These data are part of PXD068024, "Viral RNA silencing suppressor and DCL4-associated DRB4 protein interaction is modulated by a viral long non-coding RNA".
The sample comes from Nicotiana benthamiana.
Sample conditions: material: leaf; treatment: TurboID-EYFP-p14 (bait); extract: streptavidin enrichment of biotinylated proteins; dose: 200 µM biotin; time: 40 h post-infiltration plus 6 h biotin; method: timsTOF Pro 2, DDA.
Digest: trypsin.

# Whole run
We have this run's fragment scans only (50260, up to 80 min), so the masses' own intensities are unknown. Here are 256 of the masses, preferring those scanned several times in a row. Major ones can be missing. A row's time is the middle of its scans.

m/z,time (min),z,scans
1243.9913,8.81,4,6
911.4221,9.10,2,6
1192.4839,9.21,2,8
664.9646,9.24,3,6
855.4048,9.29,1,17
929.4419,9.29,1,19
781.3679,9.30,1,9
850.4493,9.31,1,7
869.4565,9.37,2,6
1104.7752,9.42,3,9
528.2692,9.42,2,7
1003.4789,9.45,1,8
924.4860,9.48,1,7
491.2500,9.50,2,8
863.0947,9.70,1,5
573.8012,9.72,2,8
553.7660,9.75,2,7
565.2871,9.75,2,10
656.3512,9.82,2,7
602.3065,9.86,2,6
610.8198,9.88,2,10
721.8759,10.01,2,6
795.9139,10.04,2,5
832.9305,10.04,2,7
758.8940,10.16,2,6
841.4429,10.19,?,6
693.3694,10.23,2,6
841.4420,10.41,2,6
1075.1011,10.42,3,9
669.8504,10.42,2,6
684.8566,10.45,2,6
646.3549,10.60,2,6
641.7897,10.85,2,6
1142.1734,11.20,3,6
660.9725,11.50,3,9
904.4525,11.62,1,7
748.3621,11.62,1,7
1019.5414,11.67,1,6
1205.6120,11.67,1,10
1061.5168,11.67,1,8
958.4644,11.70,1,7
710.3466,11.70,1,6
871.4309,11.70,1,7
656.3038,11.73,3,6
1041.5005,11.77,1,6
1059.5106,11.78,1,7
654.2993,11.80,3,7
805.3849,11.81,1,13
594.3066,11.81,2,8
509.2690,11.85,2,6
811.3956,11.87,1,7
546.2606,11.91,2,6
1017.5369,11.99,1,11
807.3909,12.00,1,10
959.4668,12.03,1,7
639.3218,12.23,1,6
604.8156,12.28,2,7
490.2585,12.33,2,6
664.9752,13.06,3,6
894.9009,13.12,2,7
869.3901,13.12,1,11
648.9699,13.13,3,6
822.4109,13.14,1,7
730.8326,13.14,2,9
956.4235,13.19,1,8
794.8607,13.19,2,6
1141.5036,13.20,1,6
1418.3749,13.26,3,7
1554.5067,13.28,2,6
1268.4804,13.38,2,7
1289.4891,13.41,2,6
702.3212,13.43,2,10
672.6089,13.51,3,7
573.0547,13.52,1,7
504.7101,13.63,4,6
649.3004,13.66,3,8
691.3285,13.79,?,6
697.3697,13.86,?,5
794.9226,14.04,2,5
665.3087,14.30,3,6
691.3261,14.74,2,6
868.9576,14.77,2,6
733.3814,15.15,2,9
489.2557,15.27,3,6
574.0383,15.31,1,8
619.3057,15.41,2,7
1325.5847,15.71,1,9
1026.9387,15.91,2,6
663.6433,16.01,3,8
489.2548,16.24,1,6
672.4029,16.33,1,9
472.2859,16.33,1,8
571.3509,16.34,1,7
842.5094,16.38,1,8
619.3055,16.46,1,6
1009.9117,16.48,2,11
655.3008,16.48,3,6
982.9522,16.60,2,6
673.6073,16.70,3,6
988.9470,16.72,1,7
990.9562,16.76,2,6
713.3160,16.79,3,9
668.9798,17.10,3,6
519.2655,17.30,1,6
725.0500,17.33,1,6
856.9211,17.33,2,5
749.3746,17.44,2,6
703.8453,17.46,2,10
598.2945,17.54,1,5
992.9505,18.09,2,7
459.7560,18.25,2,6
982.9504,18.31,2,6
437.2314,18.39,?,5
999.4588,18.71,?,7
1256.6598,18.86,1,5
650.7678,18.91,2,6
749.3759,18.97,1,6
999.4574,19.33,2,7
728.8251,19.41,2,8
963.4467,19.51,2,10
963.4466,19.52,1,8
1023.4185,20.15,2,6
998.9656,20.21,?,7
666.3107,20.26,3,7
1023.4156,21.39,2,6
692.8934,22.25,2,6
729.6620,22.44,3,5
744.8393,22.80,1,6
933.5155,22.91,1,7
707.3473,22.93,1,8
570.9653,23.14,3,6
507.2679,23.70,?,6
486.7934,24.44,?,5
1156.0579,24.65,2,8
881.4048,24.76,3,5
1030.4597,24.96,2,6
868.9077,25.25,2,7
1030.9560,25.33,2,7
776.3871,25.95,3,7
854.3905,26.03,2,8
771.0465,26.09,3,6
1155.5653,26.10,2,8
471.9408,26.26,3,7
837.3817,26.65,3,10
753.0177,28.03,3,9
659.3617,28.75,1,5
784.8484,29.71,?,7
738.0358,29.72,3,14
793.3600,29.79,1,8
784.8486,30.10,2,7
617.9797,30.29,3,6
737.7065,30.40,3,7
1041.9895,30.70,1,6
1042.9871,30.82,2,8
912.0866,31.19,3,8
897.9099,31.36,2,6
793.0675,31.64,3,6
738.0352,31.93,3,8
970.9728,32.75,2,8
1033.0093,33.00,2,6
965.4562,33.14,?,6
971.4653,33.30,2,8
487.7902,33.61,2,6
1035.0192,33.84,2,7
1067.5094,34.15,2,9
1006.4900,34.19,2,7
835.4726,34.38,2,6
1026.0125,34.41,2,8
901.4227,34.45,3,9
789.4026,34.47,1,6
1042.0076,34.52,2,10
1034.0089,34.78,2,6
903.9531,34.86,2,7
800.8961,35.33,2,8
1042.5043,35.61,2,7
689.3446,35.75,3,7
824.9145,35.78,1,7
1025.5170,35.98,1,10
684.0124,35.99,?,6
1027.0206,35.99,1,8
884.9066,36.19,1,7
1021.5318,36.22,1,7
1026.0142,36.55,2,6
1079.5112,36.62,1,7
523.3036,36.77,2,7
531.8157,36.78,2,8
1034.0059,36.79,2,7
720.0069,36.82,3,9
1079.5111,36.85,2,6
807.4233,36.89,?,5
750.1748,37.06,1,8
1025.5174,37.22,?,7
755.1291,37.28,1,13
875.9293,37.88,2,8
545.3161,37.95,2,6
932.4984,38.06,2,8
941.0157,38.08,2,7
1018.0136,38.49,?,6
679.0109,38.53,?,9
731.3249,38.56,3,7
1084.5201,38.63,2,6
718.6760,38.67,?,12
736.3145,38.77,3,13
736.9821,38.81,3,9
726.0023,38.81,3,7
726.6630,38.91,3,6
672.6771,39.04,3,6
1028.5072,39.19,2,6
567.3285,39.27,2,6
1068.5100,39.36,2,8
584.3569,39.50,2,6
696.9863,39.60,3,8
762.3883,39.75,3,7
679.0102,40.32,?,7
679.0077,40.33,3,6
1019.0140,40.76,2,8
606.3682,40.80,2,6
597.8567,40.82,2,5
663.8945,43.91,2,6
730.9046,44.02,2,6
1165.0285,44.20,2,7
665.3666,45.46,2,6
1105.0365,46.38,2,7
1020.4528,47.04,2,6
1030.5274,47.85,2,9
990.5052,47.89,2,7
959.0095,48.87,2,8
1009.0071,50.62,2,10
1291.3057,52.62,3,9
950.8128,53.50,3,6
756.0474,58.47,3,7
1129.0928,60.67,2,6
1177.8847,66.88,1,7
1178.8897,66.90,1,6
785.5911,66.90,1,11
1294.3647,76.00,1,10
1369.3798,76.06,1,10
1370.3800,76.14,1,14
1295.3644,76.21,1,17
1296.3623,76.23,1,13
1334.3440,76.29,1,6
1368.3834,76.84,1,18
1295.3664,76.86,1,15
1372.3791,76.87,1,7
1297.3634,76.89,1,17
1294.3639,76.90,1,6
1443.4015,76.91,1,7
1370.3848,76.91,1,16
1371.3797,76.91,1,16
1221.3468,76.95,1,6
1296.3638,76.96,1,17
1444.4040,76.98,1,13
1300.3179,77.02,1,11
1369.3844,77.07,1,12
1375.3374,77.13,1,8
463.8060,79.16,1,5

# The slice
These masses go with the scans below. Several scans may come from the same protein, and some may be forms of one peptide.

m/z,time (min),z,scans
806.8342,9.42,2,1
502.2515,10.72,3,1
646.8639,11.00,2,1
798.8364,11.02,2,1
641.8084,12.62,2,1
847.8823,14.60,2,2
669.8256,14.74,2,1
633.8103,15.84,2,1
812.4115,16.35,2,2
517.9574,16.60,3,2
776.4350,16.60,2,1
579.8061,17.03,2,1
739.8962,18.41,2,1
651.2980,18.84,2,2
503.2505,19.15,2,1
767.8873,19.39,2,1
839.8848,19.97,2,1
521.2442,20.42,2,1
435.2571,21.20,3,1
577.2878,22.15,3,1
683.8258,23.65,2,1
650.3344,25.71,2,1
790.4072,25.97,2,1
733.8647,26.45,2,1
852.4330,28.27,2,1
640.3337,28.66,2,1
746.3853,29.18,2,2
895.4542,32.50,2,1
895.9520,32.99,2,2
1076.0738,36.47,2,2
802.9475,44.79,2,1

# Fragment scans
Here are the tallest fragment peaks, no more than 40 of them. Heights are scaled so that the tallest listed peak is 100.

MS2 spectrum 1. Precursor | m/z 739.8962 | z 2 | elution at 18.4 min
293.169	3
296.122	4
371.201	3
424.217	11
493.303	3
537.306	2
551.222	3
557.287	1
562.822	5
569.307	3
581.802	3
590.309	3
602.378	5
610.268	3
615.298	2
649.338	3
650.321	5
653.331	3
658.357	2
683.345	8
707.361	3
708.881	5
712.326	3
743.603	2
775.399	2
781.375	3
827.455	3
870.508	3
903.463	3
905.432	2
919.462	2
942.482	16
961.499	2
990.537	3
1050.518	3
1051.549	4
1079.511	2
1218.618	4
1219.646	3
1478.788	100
Plausible peptides:
1. IVESLREDIYGGK (confident, 99%)
Protein: Cell division protein FtsY homolog, chloroplastic (LOC104212799, A0A1U7V239, Nicotiana sylvestris)
Assigned peaks: 424.22 (y4) | 537.31 (y5) | 569.31 (y10++) | 683.35 (y12++) | 781.38 (y7) | 827.46 (b7) | 919.46 (y8-H2O) | 942.48 (b8) | 1218.62 (b10)

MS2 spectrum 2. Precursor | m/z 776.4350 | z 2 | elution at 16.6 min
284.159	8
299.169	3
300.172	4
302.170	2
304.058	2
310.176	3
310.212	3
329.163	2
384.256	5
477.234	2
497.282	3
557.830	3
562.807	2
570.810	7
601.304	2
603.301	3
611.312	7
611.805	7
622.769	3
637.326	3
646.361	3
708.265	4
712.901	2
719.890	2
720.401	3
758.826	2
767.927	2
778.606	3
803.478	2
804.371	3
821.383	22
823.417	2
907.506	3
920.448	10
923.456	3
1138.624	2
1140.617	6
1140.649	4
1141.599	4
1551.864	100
Plausible peptides:
1. IQGIPHLRPTEYK (fairly confident, 90%)
Protein: Large ribosomal subunit protein eL34 (RPL34, P41098, Nicotiana tabacum)
Assigned peaks: 299.17 (b3) | 310.18 (y2) | 570.81 (y9++) | 637.33 (y5) | 646.36 (b6) | 719.89 (y12++) | 767.93 (parent-NH3++) | 1140.62 (y9) | 1551.86 (parent)

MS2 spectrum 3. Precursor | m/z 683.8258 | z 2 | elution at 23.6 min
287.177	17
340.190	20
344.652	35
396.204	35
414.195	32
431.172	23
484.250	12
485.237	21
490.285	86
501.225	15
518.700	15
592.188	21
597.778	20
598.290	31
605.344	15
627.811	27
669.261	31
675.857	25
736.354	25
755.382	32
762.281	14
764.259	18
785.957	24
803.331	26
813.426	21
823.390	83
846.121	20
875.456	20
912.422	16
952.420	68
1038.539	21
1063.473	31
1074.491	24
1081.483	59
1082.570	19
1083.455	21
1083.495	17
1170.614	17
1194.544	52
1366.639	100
Plausible peptides:
1. TAIEESMDELTK (confident, 99%)
Protein: acetyl-CoA carboxytransferase (LOC104214324, A0A1U7V210, Nicotiana sylvestris)
Assigned peaks: 490.29 (y4) | 597.78 (y10++) | 736.35 (y6) | 823.39 (y7) | 952.42 (y8) | 1063.47 (y9-H2O) | 1081.48 (y9) | 1194.54 (y10) | 1366.64 (parent)

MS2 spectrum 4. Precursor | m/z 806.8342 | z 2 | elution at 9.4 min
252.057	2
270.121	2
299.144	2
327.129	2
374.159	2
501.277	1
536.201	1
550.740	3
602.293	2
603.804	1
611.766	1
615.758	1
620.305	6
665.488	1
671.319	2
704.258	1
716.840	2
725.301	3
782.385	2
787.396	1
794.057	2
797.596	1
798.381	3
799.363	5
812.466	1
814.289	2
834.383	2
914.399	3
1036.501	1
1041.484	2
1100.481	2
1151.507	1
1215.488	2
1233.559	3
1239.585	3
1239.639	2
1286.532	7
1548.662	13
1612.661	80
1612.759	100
Plausible peptides:
1. YYADGEDAYDM(+15.99)RK (fairly confident, 90%)
Protein: N-alpha-acetyltransferase 10-like (LOC104214522, A0A1U7VJK2, Nicotiana sylvestris)
Assigned peaks: 299.14 (a2) | 327.13 (b2) | 501.28 (y4-CH4SO) | 550.74 (y9++) | 725.30 (y12++) | 799.36 (y6) | 814.29 (b7) | 914.40 (y7) | 1100.48 (y9) | 1215.49 (y10) | 1286.53 (y11) | 1612.66 (parent)

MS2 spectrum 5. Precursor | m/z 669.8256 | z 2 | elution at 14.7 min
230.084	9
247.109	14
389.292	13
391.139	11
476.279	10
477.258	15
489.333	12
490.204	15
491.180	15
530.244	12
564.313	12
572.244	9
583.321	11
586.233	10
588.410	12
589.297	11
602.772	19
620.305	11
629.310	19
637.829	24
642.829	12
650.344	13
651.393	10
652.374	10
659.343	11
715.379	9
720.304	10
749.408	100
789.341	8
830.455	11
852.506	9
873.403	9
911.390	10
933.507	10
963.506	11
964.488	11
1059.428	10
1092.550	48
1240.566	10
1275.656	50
Plausible peptides:
1. VM(+15.99)EDVVSSTDLK (confident, 99%)
Protein: acetyl-CoA carboxytransferase (LOC104214324, A0A1U7V210, Nicotiana sylvestris)
Assigned peaks: 247.11 (b2) | 476.28 (y4) | 491.18 (b4) | 572.24 (b5-H2O) | 620.31 (y11++) | 637.83 (parent-CH4SO++) | 650.34 (y6) | 749.41 (y7) | 830.46 (y8-H2O) | 963.51 (y9) | 1092.55 (y10)

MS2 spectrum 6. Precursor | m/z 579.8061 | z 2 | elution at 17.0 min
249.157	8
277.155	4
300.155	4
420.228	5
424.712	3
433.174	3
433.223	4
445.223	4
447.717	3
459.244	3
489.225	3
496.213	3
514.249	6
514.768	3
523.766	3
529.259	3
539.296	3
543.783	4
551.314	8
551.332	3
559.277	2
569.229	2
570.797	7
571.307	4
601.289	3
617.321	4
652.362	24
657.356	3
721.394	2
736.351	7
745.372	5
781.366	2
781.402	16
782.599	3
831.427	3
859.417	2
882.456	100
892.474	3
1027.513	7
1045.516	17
Plausible peptides:
1. LYTETLQYK (confident, 99%)
Protein: N-alpha-acetyltransferase 10-like (LOC104214522, A0A1U7VJK2, Nicotiana sylvestris)
Assigned peaks: 249.16 (a2) | 277.16 (b2) | 433.22 (y7-NH3++) | 489.23 (b4-H2O) | 514.25 (y8-H2O++) | 551.31 (y4) | 570.80 (parent-H2O++) | 652.36 (y5) | 781.40 (y6) | 831.43 (b7-H2O) | 882.46 (y7) | 1027.51 (y8-H2O) | 1045.52 (y8)

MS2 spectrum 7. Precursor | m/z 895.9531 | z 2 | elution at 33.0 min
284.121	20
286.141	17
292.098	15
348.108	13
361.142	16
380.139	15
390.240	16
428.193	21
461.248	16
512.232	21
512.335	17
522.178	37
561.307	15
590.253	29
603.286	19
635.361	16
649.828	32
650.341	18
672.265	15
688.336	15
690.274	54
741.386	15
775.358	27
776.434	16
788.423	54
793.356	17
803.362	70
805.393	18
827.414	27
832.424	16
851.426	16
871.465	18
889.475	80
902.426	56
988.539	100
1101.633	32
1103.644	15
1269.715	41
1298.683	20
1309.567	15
Plausible peptides:
1. AGYDDPAIVTGLGTIN(+0.98)GR (leaning, 80%)
Protein: acetyl-CoA carboxytransferase (LOC104214324, A0A1U7V210, Nicotiana sylvestris), if the peptide is right
Assigned peaks: 286.14 (internal IN(+0.98)G) | 522.18 (b5) | 561.31 (y5) | 635.36 (y13++) | 672.27 (b7-H2O) | 690.27 (b7) | 741.39 (y15-H2O++) | 775.36 (a8) | 788.42 (y8) | 803.36 (b8) | 851.43 (y17-H2O++) | 871.47 (y9-H2O) | 889.48 (y9) | 902.43 (b9) | 988.54 (y10) | 1101.63 (y11) | 1269.72 (y13)

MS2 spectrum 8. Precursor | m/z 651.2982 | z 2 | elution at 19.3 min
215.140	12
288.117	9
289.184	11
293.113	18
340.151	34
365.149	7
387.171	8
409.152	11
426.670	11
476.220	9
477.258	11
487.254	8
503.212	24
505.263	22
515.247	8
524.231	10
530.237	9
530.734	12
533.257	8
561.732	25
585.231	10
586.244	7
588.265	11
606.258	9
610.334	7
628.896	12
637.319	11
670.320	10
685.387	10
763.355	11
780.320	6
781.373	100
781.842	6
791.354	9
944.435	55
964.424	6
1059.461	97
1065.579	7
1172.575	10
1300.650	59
Plausible peptides:
1. EIDYEFSEAAK (confident, 98%)
Protein: acetyl-CoA carboxytransferase (LOC104214324, A0A1U7V210, Nicotiana sylvestris)
Assigned peaks: 215.14 (a2) | 288.12 (internal SEA) | 289.18 (y3) | 293.11 (internal YE) | 340.15 (b3-H2O) | 487.25 (y5-H2O) | 503.21 (b4-H2O) | 505.26 (y5) | 530.24 (y9++) | 530.73 (y9++ 13C) | 763.36 (y7-H2O) | 781.37 (y7) | 944.44 (y8) | 1059.46 (y9)

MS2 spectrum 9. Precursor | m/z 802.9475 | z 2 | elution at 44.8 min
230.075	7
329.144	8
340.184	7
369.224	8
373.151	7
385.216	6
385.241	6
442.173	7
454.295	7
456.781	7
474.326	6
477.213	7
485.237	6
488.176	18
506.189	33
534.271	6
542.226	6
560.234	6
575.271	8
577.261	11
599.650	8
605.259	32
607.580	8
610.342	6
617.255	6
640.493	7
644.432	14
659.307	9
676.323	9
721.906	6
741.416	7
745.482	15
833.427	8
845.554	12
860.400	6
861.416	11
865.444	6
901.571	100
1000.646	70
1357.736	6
Plausible peptides:
1. EFNDVVGVTGLILTK (confident, 99%)
Protein: Cell division protein FtsY homolog, chloroplastic (LOC104212799, A0A1U7V239, Nicotiana sylvestris)
Assigned peaks: 230.08 (internal ND) | 329.14 (internal NDV) | 373.15 (b3-H2O) | 474.33 (y4) | 488.18 (b4-H2O) | 506.19 (b4) | 577.26 (a5) | 605.26 (b5) | 644.43 (y6) | 745.48 (y7) | 860.40 (b8) | 901.57 (y9) | 1000.65 (y10) | 1357.74 (b13)

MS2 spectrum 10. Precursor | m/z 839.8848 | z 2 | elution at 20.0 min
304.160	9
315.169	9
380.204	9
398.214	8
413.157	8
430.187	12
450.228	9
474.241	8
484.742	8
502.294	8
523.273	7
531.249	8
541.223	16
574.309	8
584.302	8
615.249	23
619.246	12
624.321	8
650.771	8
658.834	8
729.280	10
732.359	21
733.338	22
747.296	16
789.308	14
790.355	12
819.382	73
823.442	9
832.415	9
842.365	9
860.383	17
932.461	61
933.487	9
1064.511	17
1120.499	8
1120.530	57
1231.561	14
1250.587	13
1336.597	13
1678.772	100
Plausible peptides:
1. VDQSEGMLSDDVVER (confident, 99%)
Protein: Ferredoxin (LOC104241476, A0A1U7Y7C4, Nicotiana sylvestris)
Assigned peaks: 304.16 (y2) | 315.17 (a3) | 430.19 (b4) | 502.29 (y4) | 541.22 (b5-H2O) | 729.28 (b7-H2O) | 732.36 (y6) | 747.30 (b7) | 790.36 (y14++) | 819.38 (y7) | 842.37 (b8-H2O) | 860.38 (b8) | 932.46 (y8) | 1120.53 (y10) | 1231.56 (y11-H2O) | 1336.60 (y12)

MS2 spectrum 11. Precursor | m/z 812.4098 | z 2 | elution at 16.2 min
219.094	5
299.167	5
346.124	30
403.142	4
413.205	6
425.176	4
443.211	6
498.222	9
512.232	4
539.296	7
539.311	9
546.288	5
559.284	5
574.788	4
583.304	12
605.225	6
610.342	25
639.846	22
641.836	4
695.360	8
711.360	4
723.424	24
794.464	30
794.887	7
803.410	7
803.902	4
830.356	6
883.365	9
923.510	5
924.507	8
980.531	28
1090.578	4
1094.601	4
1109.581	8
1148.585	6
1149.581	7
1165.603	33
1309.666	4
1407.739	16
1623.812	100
Plausible peptides:
1. SEELGQGEAIAHNLR (confident, 99%)
Protein: acetyl-CoA carboxytransferase (LOC104214324, A0A1U7V210, Nicotiana sylvestris)
Assigned peaks: 346.12 (b3) | 498.22 (b5-H2O) | 539.31 (y4) | 546.29 (y10-NH3++) | 574.79 (y11-NH3++) | 583.30 (y11++) | 610.34 (y5) | 639.85 (y12++) | 695.36 (y13-H2O++) | 723.42 (y6) | 794.46 (y7) | 803.41 (parent-H2O++) | 803.90 (parent-NH3++) | 830.36 (b8) | 883.37 (b9-H2O) | 923.51 (y8) | 980.53 (y9) | 1090.58 (y10-H2O) | 1148.59 (y11-NH3) | 1149.58 (y11-NH3 13C) | 1165.60 (y11) | 1407.74 (y13) | 1623.81 (parent)

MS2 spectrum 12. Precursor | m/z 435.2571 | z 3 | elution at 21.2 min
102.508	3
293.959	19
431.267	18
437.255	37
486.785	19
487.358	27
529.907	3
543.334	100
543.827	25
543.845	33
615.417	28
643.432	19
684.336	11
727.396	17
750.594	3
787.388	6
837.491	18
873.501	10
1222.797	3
Plausible peptides:
1. AFLVEEQKIVK (confident, 99%)
Protein: Large ribosomal subunit protein eL34 (RPL34, P41098, Nicotiana tabacum)
Assigned peaks: 431.27 (b4) | 437.26 (y7++) | 486.79 (y8++) | 487.36 (y4) | 543.33 (y9++) | 615.42 (y5) | 873.50 (y7)

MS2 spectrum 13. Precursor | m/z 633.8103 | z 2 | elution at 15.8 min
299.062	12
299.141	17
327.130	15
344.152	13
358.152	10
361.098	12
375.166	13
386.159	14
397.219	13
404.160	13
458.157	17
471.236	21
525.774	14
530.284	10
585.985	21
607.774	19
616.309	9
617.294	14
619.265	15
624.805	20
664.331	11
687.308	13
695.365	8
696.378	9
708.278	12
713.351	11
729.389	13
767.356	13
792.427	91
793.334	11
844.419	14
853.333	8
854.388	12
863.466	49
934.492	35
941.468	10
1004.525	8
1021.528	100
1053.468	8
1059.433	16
Plausible peptides:
1. NMSAAPNYASLK (fairly confident, 90%)
Protein: acetyl-CoA carboxytransferase (LOC104214324, A0A1U7V210, Nicotiana sylvestris)
Assigned peaks: 375.17 (internal PNY) | 404.16 (b4) | 624.81 (parent-H2O++) | 695.37 (y6) | 792.43 (y7) | 863.47 (y8) | 934.49 (y9) | 1021.53 (y10)

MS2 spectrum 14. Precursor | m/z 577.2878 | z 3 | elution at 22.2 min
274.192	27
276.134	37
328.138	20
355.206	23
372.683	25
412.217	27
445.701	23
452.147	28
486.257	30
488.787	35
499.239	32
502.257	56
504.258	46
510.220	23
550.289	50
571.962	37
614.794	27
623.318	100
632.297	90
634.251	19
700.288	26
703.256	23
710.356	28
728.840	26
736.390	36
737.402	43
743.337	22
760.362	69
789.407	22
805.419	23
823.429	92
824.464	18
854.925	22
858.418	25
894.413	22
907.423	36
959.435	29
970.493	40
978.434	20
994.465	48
Plausible peptides:
1. LSHGDIISFQENDVR (fairly confident, 90%)
Protein: Ribosomal protein S4 (rps4, Q5M9U0, Nicotiana tabacum)
Assigned peaks: 274.19 (y2) | 276.13 (internal FQ) | 412.22 (b8++) | 445.70 (y7-NH3++) | 623.32 (b6) | 632.30 (y5) | 728.84 (b13++) | 736.39 (b7) | 743.34 (y6-NH3) | 760.36 (y6) | 805.42 (b8-H2O) | 823.43 (b8) | 907.42 (y7) | 970.49 (b9) | 994.47 (y8)

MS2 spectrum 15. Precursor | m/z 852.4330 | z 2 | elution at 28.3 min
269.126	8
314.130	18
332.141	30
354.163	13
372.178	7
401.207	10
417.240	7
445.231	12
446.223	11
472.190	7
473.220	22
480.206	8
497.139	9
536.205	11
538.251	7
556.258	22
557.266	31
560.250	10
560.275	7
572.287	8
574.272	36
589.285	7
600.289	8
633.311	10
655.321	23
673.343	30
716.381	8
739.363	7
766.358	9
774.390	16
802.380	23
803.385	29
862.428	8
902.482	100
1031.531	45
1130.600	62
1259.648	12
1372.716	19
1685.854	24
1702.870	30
Plausible peptides:
1. TTELEVEPDETILSK (fairly confident, 90%)
Protein: Ferredoxin (LOC104241476, A0A1U7Y7C4, Nicotiana sylvestris)
Assigned peaks: 314.13 (b3-H2O) | 332.14 (b3) | 372.18 (internal ELE) | 445.23 (b4) | 556.26 (b5-H2O) | 574.27 (b5) | 655.32 (b6-H2O) | 673.34 (b6) | 774.39 (a7) | 802.38 (b7) | 902.48 (y8) | 1031.53 (y9) | 1130.60 (y10) | 1259.65 (y11) | 1372.72 (y12)

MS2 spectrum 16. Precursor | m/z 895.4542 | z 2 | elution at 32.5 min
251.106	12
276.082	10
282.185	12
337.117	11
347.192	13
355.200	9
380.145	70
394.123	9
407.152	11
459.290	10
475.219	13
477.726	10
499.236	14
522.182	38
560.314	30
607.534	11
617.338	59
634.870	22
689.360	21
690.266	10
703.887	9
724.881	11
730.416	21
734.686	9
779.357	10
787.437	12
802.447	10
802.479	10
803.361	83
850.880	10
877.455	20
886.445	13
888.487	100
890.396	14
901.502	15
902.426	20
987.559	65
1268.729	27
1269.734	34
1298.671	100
Plausible peptides:
1. AGYDDPAIVTGLGTINGR (confident, 99%)
Protein: acetyl-CoA carboxytransferase (LOC104214324, A0A1U7V210, Nicotiana sylvestris)
Assigned peaks: 394.12 (internal YDD) | 407.15 (b4) | 522.18 (b5) | 560.31 (y5) | 617.34 (y6) | 634.87 (y13++) | 690.27 (b7) | 730.42 (y7) | 787.44 (y8) | 803.36 (b8) | 886.45 (parent-H2O++) | 888.49 (y9) | 902.43 (b9) | 987.56 (y10) | 1268.73 (y13) | 1269.73 (y13 13C)

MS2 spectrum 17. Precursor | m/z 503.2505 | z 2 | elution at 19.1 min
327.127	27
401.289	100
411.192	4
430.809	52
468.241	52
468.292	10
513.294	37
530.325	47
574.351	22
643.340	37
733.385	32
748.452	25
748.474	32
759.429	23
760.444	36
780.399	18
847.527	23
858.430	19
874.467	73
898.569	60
Plausible peptides:
1. MDTQELLR (confident, 98%)
Protein: a variant or close relative of acetyl-CoA carboxytransferase (LOC104214324, A0A1U7V210, Nicotiana sylvestris)
Assigned peaks: 401.29 (y3) | 513.29 (y4-NH3) | 530.33 (y4) | 759.43 (y6) | 874.47 (y7)

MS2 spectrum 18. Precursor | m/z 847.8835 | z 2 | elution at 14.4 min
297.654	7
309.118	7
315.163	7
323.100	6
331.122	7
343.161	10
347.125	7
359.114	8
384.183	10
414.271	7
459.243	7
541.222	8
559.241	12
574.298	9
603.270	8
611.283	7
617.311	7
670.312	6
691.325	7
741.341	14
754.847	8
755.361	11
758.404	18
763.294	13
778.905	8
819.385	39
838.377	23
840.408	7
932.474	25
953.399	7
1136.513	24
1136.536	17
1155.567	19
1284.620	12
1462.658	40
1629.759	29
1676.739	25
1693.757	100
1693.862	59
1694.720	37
Against scan 10, the neutral mass is about 16.00 Da heavier. The peaks in common include that scan's y7 and y8. Shifted by that mass: that scan's b7 to 763.29, y10 to 1136.54.
Plausible peptides:
1. VDQSEGM(+15.99)LSDDVVER (fairly confident, 90%)
Protein: Ferredoxin (LOC104241476, A0A1U7Y7C4, Nicotiana sylvestris)
Assigned peaks: 315.16 (a3) | 343.16 (b3) | 541.22 (b5-H2O) | 559.24 (b5) | 763.29 (b7) | 819.39 (y7) | 932.47 (y8) | 1136.54 (y10) | 1462.66 (y13-H2O)

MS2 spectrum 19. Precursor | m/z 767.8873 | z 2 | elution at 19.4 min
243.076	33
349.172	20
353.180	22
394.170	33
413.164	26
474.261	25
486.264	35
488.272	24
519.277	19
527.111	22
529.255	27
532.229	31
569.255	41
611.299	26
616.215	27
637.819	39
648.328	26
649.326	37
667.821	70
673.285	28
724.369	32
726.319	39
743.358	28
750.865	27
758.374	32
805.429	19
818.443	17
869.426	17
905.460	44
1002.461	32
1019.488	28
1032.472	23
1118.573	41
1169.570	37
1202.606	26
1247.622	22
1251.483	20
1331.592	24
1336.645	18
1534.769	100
Plausible peptides:
1. SLSEVNSGIEAVSDK (confident, 99%)
Protein: Ubiquitin carboxyl-terminal hydrolase (LOC104216575, A0A1U7VRF1, Nicotiana sylvestris)
Assigned peaks: 349.17 (y3) | 519.28 (y5) | 648.33 (y6) | 667.82 (y13++) | 724.37 (y14++) | 869.43 (b9-H2O) | 905.46 (y9) | 1002.46 (y10-NH3) | 1019.49 (y10) | 1118.57 (y11) | 1169.57 (b12-NH3) | 1247.62 (y12) | 1534.77 (parent)

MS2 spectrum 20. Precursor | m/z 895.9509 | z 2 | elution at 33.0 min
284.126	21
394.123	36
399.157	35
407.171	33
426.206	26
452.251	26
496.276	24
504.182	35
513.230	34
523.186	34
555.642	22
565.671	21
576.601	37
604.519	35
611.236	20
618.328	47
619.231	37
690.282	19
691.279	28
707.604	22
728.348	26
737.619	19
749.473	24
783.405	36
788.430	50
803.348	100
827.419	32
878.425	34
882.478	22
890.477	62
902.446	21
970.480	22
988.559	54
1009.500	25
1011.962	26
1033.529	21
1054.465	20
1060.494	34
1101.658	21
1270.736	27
Compared with scan 16, the neutral mass is about 0.99 Da heavier. Recurring here: scan 16's b7 and b8. Shifted by that mass: scan 16's y6 to 618.33, y8 to 788.43, y10 to 988.56.
Plausible peptides:
1. AGYDDPAIVTGLGTIN(+0.98)GR (tentative, 55%)
Protein: acetyl-CoA carboxytransferase (LOC104214324, A0A1U7V210, Nicotiana sylvestris), if the peptide is right
Assigned peaks: 284.13 (internal DPA) | 504.18 (b5-H2O) | 618.33 (y6) | 619.23 (b6) | 690.28 (b7) | 788.43 (y8) | 803.35 (b8) | 988.56 (y10) | 1060.49 (b11)

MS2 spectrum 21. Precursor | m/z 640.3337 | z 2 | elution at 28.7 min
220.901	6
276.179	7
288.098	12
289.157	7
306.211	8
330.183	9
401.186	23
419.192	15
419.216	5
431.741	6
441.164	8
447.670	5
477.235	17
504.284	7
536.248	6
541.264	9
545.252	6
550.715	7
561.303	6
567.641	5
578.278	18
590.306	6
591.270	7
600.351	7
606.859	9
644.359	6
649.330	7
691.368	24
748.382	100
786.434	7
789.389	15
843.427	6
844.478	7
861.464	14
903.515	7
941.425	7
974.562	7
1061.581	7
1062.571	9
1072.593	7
Plausible peptides:
1. SMSLIGITGTN(+0.98)GK (fairly confident, 85%)
Protein: UDP-N-acetylmuramoyl-L-alanyl-D-glutamate--2,6-diaminopimelate ligase MurE homolog, chloroplastic (LOC104229199, A0A1U7X0U0, Nicotiana sylvestris)
Assigned peaks: 288.10 (b3-H2O) | 401.19 (b4-H2O) | 419.19 (b4) | 477.24 (y5) | 578.28 (y6) | 691.37 (y7) | 748.38 (y8) | 861.46 (y9) | 974.56 (y10) | 1061.58 (y11)

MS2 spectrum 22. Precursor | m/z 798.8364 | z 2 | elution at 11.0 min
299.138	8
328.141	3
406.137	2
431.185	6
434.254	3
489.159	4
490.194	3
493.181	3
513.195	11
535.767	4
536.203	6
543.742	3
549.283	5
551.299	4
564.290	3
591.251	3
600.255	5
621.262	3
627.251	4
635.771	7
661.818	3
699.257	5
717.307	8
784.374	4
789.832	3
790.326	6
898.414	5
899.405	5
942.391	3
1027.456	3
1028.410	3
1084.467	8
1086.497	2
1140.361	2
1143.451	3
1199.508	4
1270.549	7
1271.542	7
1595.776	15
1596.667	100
Against scan 4, the neutral mass is about 16.00 Da lighter. Moved by the same mass, divided by the ion's charge: that scan's y7 to 898.41, y9 to 1084.47, y10 to 1199.51, y11 to 1270.55, y12++ to 717.31.
Plausible peptides:
1. YYADGEDAYDMRK (confident, 99%)
Protein: N-alpha-acetyltransferase 10-like (LOC104214522, A0A1U7VJK2, Nicotiana sylvestris)
Assigned peaks: 299.14 (a2) | 434.25 (y3) | 513.20 (b4) | 549.28 (y4) | 591.25 (y10-H2O++) | 600.26 (y10++) | 627.25 (y11-NH3++) | 635.77 (y11++) | 699.26 (b6) | 717.31 (y12++) | 789.83 (parent-H2O++) | 790.33 (parent-NH3++) | 898.41 (y7) | 1027.46 (y8) | 1084.47 (y9) | 1199.51 (y10) | 1270.55 (y11) | 1271.54 (y11 13C) | 1596.67 (parent)

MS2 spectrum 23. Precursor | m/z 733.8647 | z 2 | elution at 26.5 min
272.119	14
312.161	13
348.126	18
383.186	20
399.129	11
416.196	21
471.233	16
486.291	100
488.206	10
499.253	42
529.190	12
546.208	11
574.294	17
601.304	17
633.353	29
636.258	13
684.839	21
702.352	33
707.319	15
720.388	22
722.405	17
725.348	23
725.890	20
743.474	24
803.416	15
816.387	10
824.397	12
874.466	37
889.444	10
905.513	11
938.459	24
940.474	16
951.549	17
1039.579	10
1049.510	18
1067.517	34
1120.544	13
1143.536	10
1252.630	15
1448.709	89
Plausible peptides:
1. QSLAEAM(+15.99)SFPELK (fairly confident, 90%)
Protein: acetyl-CoA carboxytransferase (LOC104214324, A0A1U7V210, Nicotiana sylvestris)
Assigned peaks: 312.16 (b3-NH3) | 383.19 (b4-NH3) | 486.29 (y4) | 633.35 (y5) | 720.39 (y6) | 725.35 (parent-NH3++) | 874.47 (y8-CH4SO) | 938.46 (y8) | 1049.51 (y9-H2O) | 1067.52 (y9) | 1120.54 (y10-H2O)

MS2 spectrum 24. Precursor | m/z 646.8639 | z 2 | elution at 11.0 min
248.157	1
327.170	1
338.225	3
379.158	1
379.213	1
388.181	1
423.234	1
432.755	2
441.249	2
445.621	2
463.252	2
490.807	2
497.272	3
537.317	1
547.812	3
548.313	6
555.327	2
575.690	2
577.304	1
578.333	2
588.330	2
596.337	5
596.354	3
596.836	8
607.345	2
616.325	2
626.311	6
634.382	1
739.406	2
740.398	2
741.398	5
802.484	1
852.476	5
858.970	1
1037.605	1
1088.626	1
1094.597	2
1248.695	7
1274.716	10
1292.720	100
Plausible peptides:
1. TPGGKLIYQSTK (fairly confident, 90%)
Protein: Large ribosomal subunit protein eL34 (RPL34, P41098, Nicotiana tabacum)
Assigned peaks: 248.16 (y2) | 423.23 (b5-H2O) | 441.25 (b5) | 463.25 (y4) | 547.81 (y10++) | 596.34 (y11++) | 626.31 (y5) | 739.41 (y6) | 852.48 (y7) | 1037.61 (y9) | 1292.72 (parent)

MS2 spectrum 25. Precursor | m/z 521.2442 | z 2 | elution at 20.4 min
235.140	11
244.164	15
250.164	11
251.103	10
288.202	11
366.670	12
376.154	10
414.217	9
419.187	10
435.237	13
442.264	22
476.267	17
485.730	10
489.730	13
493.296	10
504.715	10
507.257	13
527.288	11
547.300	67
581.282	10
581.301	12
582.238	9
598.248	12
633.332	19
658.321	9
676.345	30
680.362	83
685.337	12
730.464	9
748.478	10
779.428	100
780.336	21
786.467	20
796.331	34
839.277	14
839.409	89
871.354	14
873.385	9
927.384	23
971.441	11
Plausible peptides:
1. AMYEAMGLR (confident, 99%)
Protein: UDP-N-acetylmuramoyl-L-alanyl-D-glutamate--2,6-diaminopimelate ligase MurE homolog, chloroplastic (LOC104229199, A0A1U7X0U0, Nicotiana sylvestris)
Assigned peaks: 288.20 (y2) | 476.27 (y4) | 485.73 (y8++) | 547.30 (y5) | 658.32 (y6-H2O) | 676.35 (y6) | 839.41 (y7)

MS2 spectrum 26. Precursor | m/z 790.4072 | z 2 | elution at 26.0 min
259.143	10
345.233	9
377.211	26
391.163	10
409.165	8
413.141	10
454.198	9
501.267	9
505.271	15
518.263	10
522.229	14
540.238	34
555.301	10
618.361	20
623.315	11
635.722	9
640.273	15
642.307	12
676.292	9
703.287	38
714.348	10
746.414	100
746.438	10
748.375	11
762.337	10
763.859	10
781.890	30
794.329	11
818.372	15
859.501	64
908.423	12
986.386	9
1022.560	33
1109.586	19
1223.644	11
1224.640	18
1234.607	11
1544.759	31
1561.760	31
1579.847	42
Plausible peptides:
1. ENLNSYIQLQTTR (confident, 99%)
Protein: Ribosomal protein S4 (rps4, Q5M9U0, Nicotiana tabacum)
Assigned peaks: 259.14 (y2-NH3) | 377.21 (y3) | 454.20 (b4-NH3) | 505.27 (y4) | 540.24 (b5-H2O) | 555.30 (y9++) | 618.36 (y5) | 746.41 (y6) | 781.89 (parent-NH3++) | 859.50 (y7) | 1022.56 (y8) | 1109.59 (y9) | 1223.64 (y10)

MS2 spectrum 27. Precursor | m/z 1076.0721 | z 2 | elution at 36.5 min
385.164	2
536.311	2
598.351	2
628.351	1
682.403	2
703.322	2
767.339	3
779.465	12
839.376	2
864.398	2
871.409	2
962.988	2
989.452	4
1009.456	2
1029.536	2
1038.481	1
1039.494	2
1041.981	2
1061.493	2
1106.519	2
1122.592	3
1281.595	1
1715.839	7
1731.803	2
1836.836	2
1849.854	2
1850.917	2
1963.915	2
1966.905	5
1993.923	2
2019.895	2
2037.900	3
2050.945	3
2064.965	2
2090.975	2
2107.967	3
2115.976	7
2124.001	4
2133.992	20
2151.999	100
Plausible peptides:
1. IIAGTAANM(+15.99)GIDIDPPVLEPK (fairly confident, 90%)
Protein: Large ribosomal subunit protein uL11c (LOC107817411, A0A1S4CC61, Nicotiana tabacum)
Assigned peaks: 598.35 (b7) | 682.40 (y6) | 779.47 (y7) | 962.99 (y19++) | 1029.54 (b11) | 1122.59 (y10)

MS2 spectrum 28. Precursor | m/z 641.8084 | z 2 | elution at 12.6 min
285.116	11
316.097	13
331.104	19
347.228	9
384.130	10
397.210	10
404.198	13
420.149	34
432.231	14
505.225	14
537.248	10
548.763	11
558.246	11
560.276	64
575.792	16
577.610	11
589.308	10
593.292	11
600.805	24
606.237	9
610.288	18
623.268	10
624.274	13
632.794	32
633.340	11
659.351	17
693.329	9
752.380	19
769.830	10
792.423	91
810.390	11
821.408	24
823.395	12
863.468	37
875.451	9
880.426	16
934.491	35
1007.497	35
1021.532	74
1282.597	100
Compared with scan 13, the neutral mass is about 16.00 Da heavier. The peaks in common include scan 13's y7, y8, y9 and y10. Shifted by that mass: scan 13's b4 to 420.15.
Plausible peptides:
1. NM(+15.99)SAAPNYASLK (fairly confident, 90%)
Protein: acetyl-CoA carboxytransferase (LOC104214324, A0A1U7V210, Nicotiana sylvestris)
Assigned peaks: 285.12 (b3-CH4SO) | 331.10 (b3-H2O) | 347.23 (y3) | 420.15 (b4) | 432.23 (y8++) | 575.79 (y11-H2O++) | 632.79 (parent-H2O++) | 792.42 (y7) | 863.47 (y8) | 934.49 (y9) | 1021.53 (y10)

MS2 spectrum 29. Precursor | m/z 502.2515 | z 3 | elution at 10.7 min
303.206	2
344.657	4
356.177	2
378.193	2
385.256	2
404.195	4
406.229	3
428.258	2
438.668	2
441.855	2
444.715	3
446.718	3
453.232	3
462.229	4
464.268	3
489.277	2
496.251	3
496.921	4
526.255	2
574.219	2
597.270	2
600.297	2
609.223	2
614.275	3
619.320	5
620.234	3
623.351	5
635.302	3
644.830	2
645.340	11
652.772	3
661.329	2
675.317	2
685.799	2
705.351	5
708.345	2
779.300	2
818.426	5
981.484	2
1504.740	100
Plausible peptides:
1. TDGHLYLSEADKR (fairly confident, 90%)
Protein: a variant or close relative of UDP-N-acetylmuramoyl-L-alanyl-D-glutamate--2,6-diaminopimelate ligase MurE homolog, chloroplastic (LOC104229199, A0A1U7X0U0, Nicotiana sylvestris)
Assigned peaks: 303.21 (y2) | 344.66 (y6-NH3++) | 489.28 (y4) | 496.25 (parent-H2O+++) | 600.30 (y5-H2O) | 644.83 (y11++) | 705.35 (y6) | 818.43 (y7) | 981.48 (y8)

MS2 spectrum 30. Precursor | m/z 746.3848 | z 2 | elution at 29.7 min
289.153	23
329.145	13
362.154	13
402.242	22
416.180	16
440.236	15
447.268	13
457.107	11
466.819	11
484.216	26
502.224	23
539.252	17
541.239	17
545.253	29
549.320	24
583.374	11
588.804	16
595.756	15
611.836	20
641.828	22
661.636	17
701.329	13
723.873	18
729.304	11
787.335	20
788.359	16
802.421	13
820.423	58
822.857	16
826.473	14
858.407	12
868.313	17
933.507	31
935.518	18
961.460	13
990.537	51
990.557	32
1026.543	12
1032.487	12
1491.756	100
Plausible peptides:
1. TSGAGQGLDGVFLGGR (fairly confident, 90%)
Protein: Protein transport protein SEC24 (LOC104232400, A0A1U7WZ56, Nicotiana sylvestris)
Assigned peaks: 402.24 (y4) | 484.22 (b6-H2O) | 502.22 (b6) | 541.24 (b7-H2O) | 549.32 (y5) | 802.42 (y8-H2O) | 820.42 (y8) | 933.51 (y9) | 990.54 (y10) | 1491.76 (parent)

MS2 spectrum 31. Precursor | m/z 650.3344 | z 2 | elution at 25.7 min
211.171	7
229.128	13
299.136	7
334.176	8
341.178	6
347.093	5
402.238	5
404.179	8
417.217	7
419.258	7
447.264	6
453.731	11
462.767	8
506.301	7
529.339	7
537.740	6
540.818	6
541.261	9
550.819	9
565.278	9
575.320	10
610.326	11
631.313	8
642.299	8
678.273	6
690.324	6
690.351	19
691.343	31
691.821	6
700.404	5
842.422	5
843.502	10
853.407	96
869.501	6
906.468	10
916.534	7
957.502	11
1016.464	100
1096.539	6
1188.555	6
Plausible peptides:
1. IGIYYDSIEAR (confident, 99%)
Protein: Protein YLS9-like (LOC104226356, A0A1U7WPL7, Nicotiana sylvestris)
Assigned peaks: 229.13 (y2-NH3) | 334.18 (internal GIY) | 447.26 (b4) | 565.28 (y9++) | 575.32 (y5) | 610.33 (b5) | 690.35 (y6) | 853.41 (y7) | 1016.46 (y8)

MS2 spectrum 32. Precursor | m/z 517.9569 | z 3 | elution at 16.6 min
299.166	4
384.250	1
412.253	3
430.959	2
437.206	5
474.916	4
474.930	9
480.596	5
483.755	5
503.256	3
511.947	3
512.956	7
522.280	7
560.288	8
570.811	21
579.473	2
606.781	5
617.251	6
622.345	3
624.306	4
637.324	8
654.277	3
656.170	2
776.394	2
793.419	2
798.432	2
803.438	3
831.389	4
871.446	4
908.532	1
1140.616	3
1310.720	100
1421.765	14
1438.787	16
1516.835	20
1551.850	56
Same neutral mass as scan 2, in a different charge state and at about the same time. The peaks in common include that scan's b3, y5, y9 and y9++.
Plausible peptides:
1. IQGIPHLRPTEYK (confident, 99%)
Protein: Large ribosomal subunit protein eL34 (RPL34, P41098, Nicotiana tabacum)
Assigned peaks: 299.17 (b3) | 412.25 (b4) | 511.95 (parent-H2O+++) | 522.28 (y8++) | 570.81 (y9++) | 637.32 (y5) | 776.39 (y6-NH3) | 793.42 (y6) | 1140.62 (y9) | 1310.72 (y11) | 1421.77 (y12-NH3) | 1438.79 (y12)

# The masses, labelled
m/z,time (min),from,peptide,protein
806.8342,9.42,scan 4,YYADGEDAYDM(+15.99)RK,N-alpha-acetyltransferase 10-like (A0A1U7VJK2)
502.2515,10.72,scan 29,TDGHLYLSEADKR,"a variant or close relative of UDP-N-acetylmuramoyl-L-alanyl-D-glutamate--2,6-diaminopimelate ligase MurE homolog, chloroplastic (A0A1U7X0U0)"
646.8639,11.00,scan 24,TPGGKLIYQSTK,RPL34
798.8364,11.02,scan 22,YYADGEDAYDMRK,N-alpha-acetyltransferase 10-like (A0A1U7VJK2)
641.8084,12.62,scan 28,NM(+15.99)SAAPNYASLK,acetyl-CoA carboxytransferase (A0A1U7V210)
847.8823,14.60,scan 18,VDQSEGM(+15.99)LSDDVVER,Ferredoxin (A0A1U7Y7C4)
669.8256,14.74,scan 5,VM(+15.99)EDVVSSTDLK,acetyl-CoA carboxytransferase (A0A1U7V210)
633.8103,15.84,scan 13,NMSAAPNYASLK,acetyl-CoA carboxytransferase (A0A1U7V210)
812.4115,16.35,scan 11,SEELGQGEAIAHNLR,acetyl-CoA carboxytransferase (A0A1U7V210)
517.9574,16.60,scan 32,IQGIPHLRPTEYK,RPL34
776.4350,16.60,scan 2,IQGIPHLRPTEYK,RPL34
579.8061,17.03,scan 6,LYTETLQYK,N-alpha-acetyltransferase 10-like (A0A1U7VJK2)
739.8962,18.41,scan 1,IVESLREDIYGGK,"Cell division protein FtsY homolog, chloroplastic (A0A1U7V239)"
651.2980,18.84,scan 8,EIDYEFSEAAK,acetyl-CoA carboxytransferase (A0A1U7V210)
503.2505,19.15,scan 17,MDTQELLR,a variant or close relative of acetyl-CoA carboxytransferase (A0A1U7V210)
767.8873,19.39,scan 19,SLSEVNSGIEAVSDK,Ubiquitin carboxyl-terminal hydrolase (A0A1U7VRF1)
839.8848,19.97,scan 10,VDQSEGMLSDDVVER,Ferredoxin (A0A1U7Y7C4)
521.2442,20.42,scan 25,AMYEAMGLR,"UDP-N-acetylmuramoyl-L-alanyl-D-glutamate--2,6-diaminopimelate ligase MurE homolog, chloroplastic (A0A1U7X0U0)"
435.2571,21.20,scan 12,AFLVEEQKIVK,RPL34
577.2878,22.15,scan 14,LSHGDIISFQENDVR,rps4
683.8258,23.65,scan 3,TAIEESMDELTK,acetyl-CoA carboxytransferase (A0A1U7V210)
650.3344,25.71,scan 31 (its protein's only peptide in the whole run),IGIYYDSIEAR,Protein YLS9-like (A0A1U7WPL7) (rests on one peptide)
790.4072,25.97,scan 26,ENLNSYIQLQTTR,rps4
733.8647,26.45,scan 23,QSLAEAM(+15.99)SFPELK,acetyl-CoA carboxytransferase (A0A1U7V210)
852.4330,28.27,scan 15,TTELEVEPDETILSK,Ferredoxin (A0A1U7Y7C4)
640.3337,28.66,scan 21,SMSLIGITGTN(+0.98)GK,"UDP-N-acetylmuramoyl-L-alanyl-D-glutamate--2,6-diaminopimelate ligase MurE homolog, chloroplastic (A0A1U7X0U0)"
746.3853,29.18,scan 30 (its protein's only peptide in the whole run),TSGAGQGLDGVFLGGR,Protein transport protein SEC24 (A0A1U7WZ56) (rests on one peptide)
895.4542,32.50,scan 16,AGYDDPAIVTGLGTINGR,acetyl-CoA carboxytransferase (A0A1U7V210)
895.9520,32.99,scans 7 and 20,AGYDDPAIVTGLGTIN(+0.98)GR (uncertain),"acetyl-CoA carboxytransferase (A0A1U7V210), if the peptide is right"
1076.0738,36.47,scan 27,IIAGTAANM(+15.99)GIDIDPPVLEPK,Large ribosomal subunit protein uL11c (A0A1S4CC61)
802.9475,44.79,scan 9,EFNDVVGVTGLILTK,"Cell division protein FtsY homolog, chloroplastic (A0A1U7V239)"

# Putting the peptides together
- Scans 1 and 9: 2 peptides of Cell division protein FtsY homolog, chloroplastic (LOC104212799, A0A1U7V239, Nicotiana sylvestris). These scans cover residues 122-134 and 310-324 of its 371 residues.
- Scans 2, 12, 24 and 32: 3 peptides of Large ribosomal subunit protein eL34 (RPL34, P41098, Nicotiana tabacum). These scans cover residues 25-36, 51-63 and 94-104 of its 120 residues.
- Scans 3, 5, 8, 11, 13, 16, 17, 23 and 28: 8 peptides of acetyl-CoA carboxytransferase (LOC104214324, A0A1U7V210, Nicotiana sylvestris) or of its close relatives. Scans 7 and 20 may belong here too.
- Scans 4, 6 and 22: 2 peptides of N-alpha-acetyltransferase 10-like (LOC104214522, A0A1U7VJK2, Nicotiana sylvestris). These scans cover residues 121-129 and 137-149 of its 187 residues.
- Scans 10, 15 and 18: 2 peptides of Ferredoxin (LOC104241476, A0A1U7Y7C4, Nicotiana sylvestris). These scans cover residues 57-71 and 100-114 of its 148 residues.
- Scans 14 and 26: 2 peptides of Ribosomal protein S4 (rps4, Q5M9U0, Nicotiana tabacum). These scans cover residues 51-63 and 136-150 of its 349 residues.
- Scans 21, 25 and 29: 3 peptides of UDP-N-acetylmuramoyl-L-alanyl-D-glutamate--2,6-diaminopimelate ligase MurE homolog, chloroplastic (LOC104229199, A0A1U7X0U0, Nicotiana sylvestris) or of its close relatives.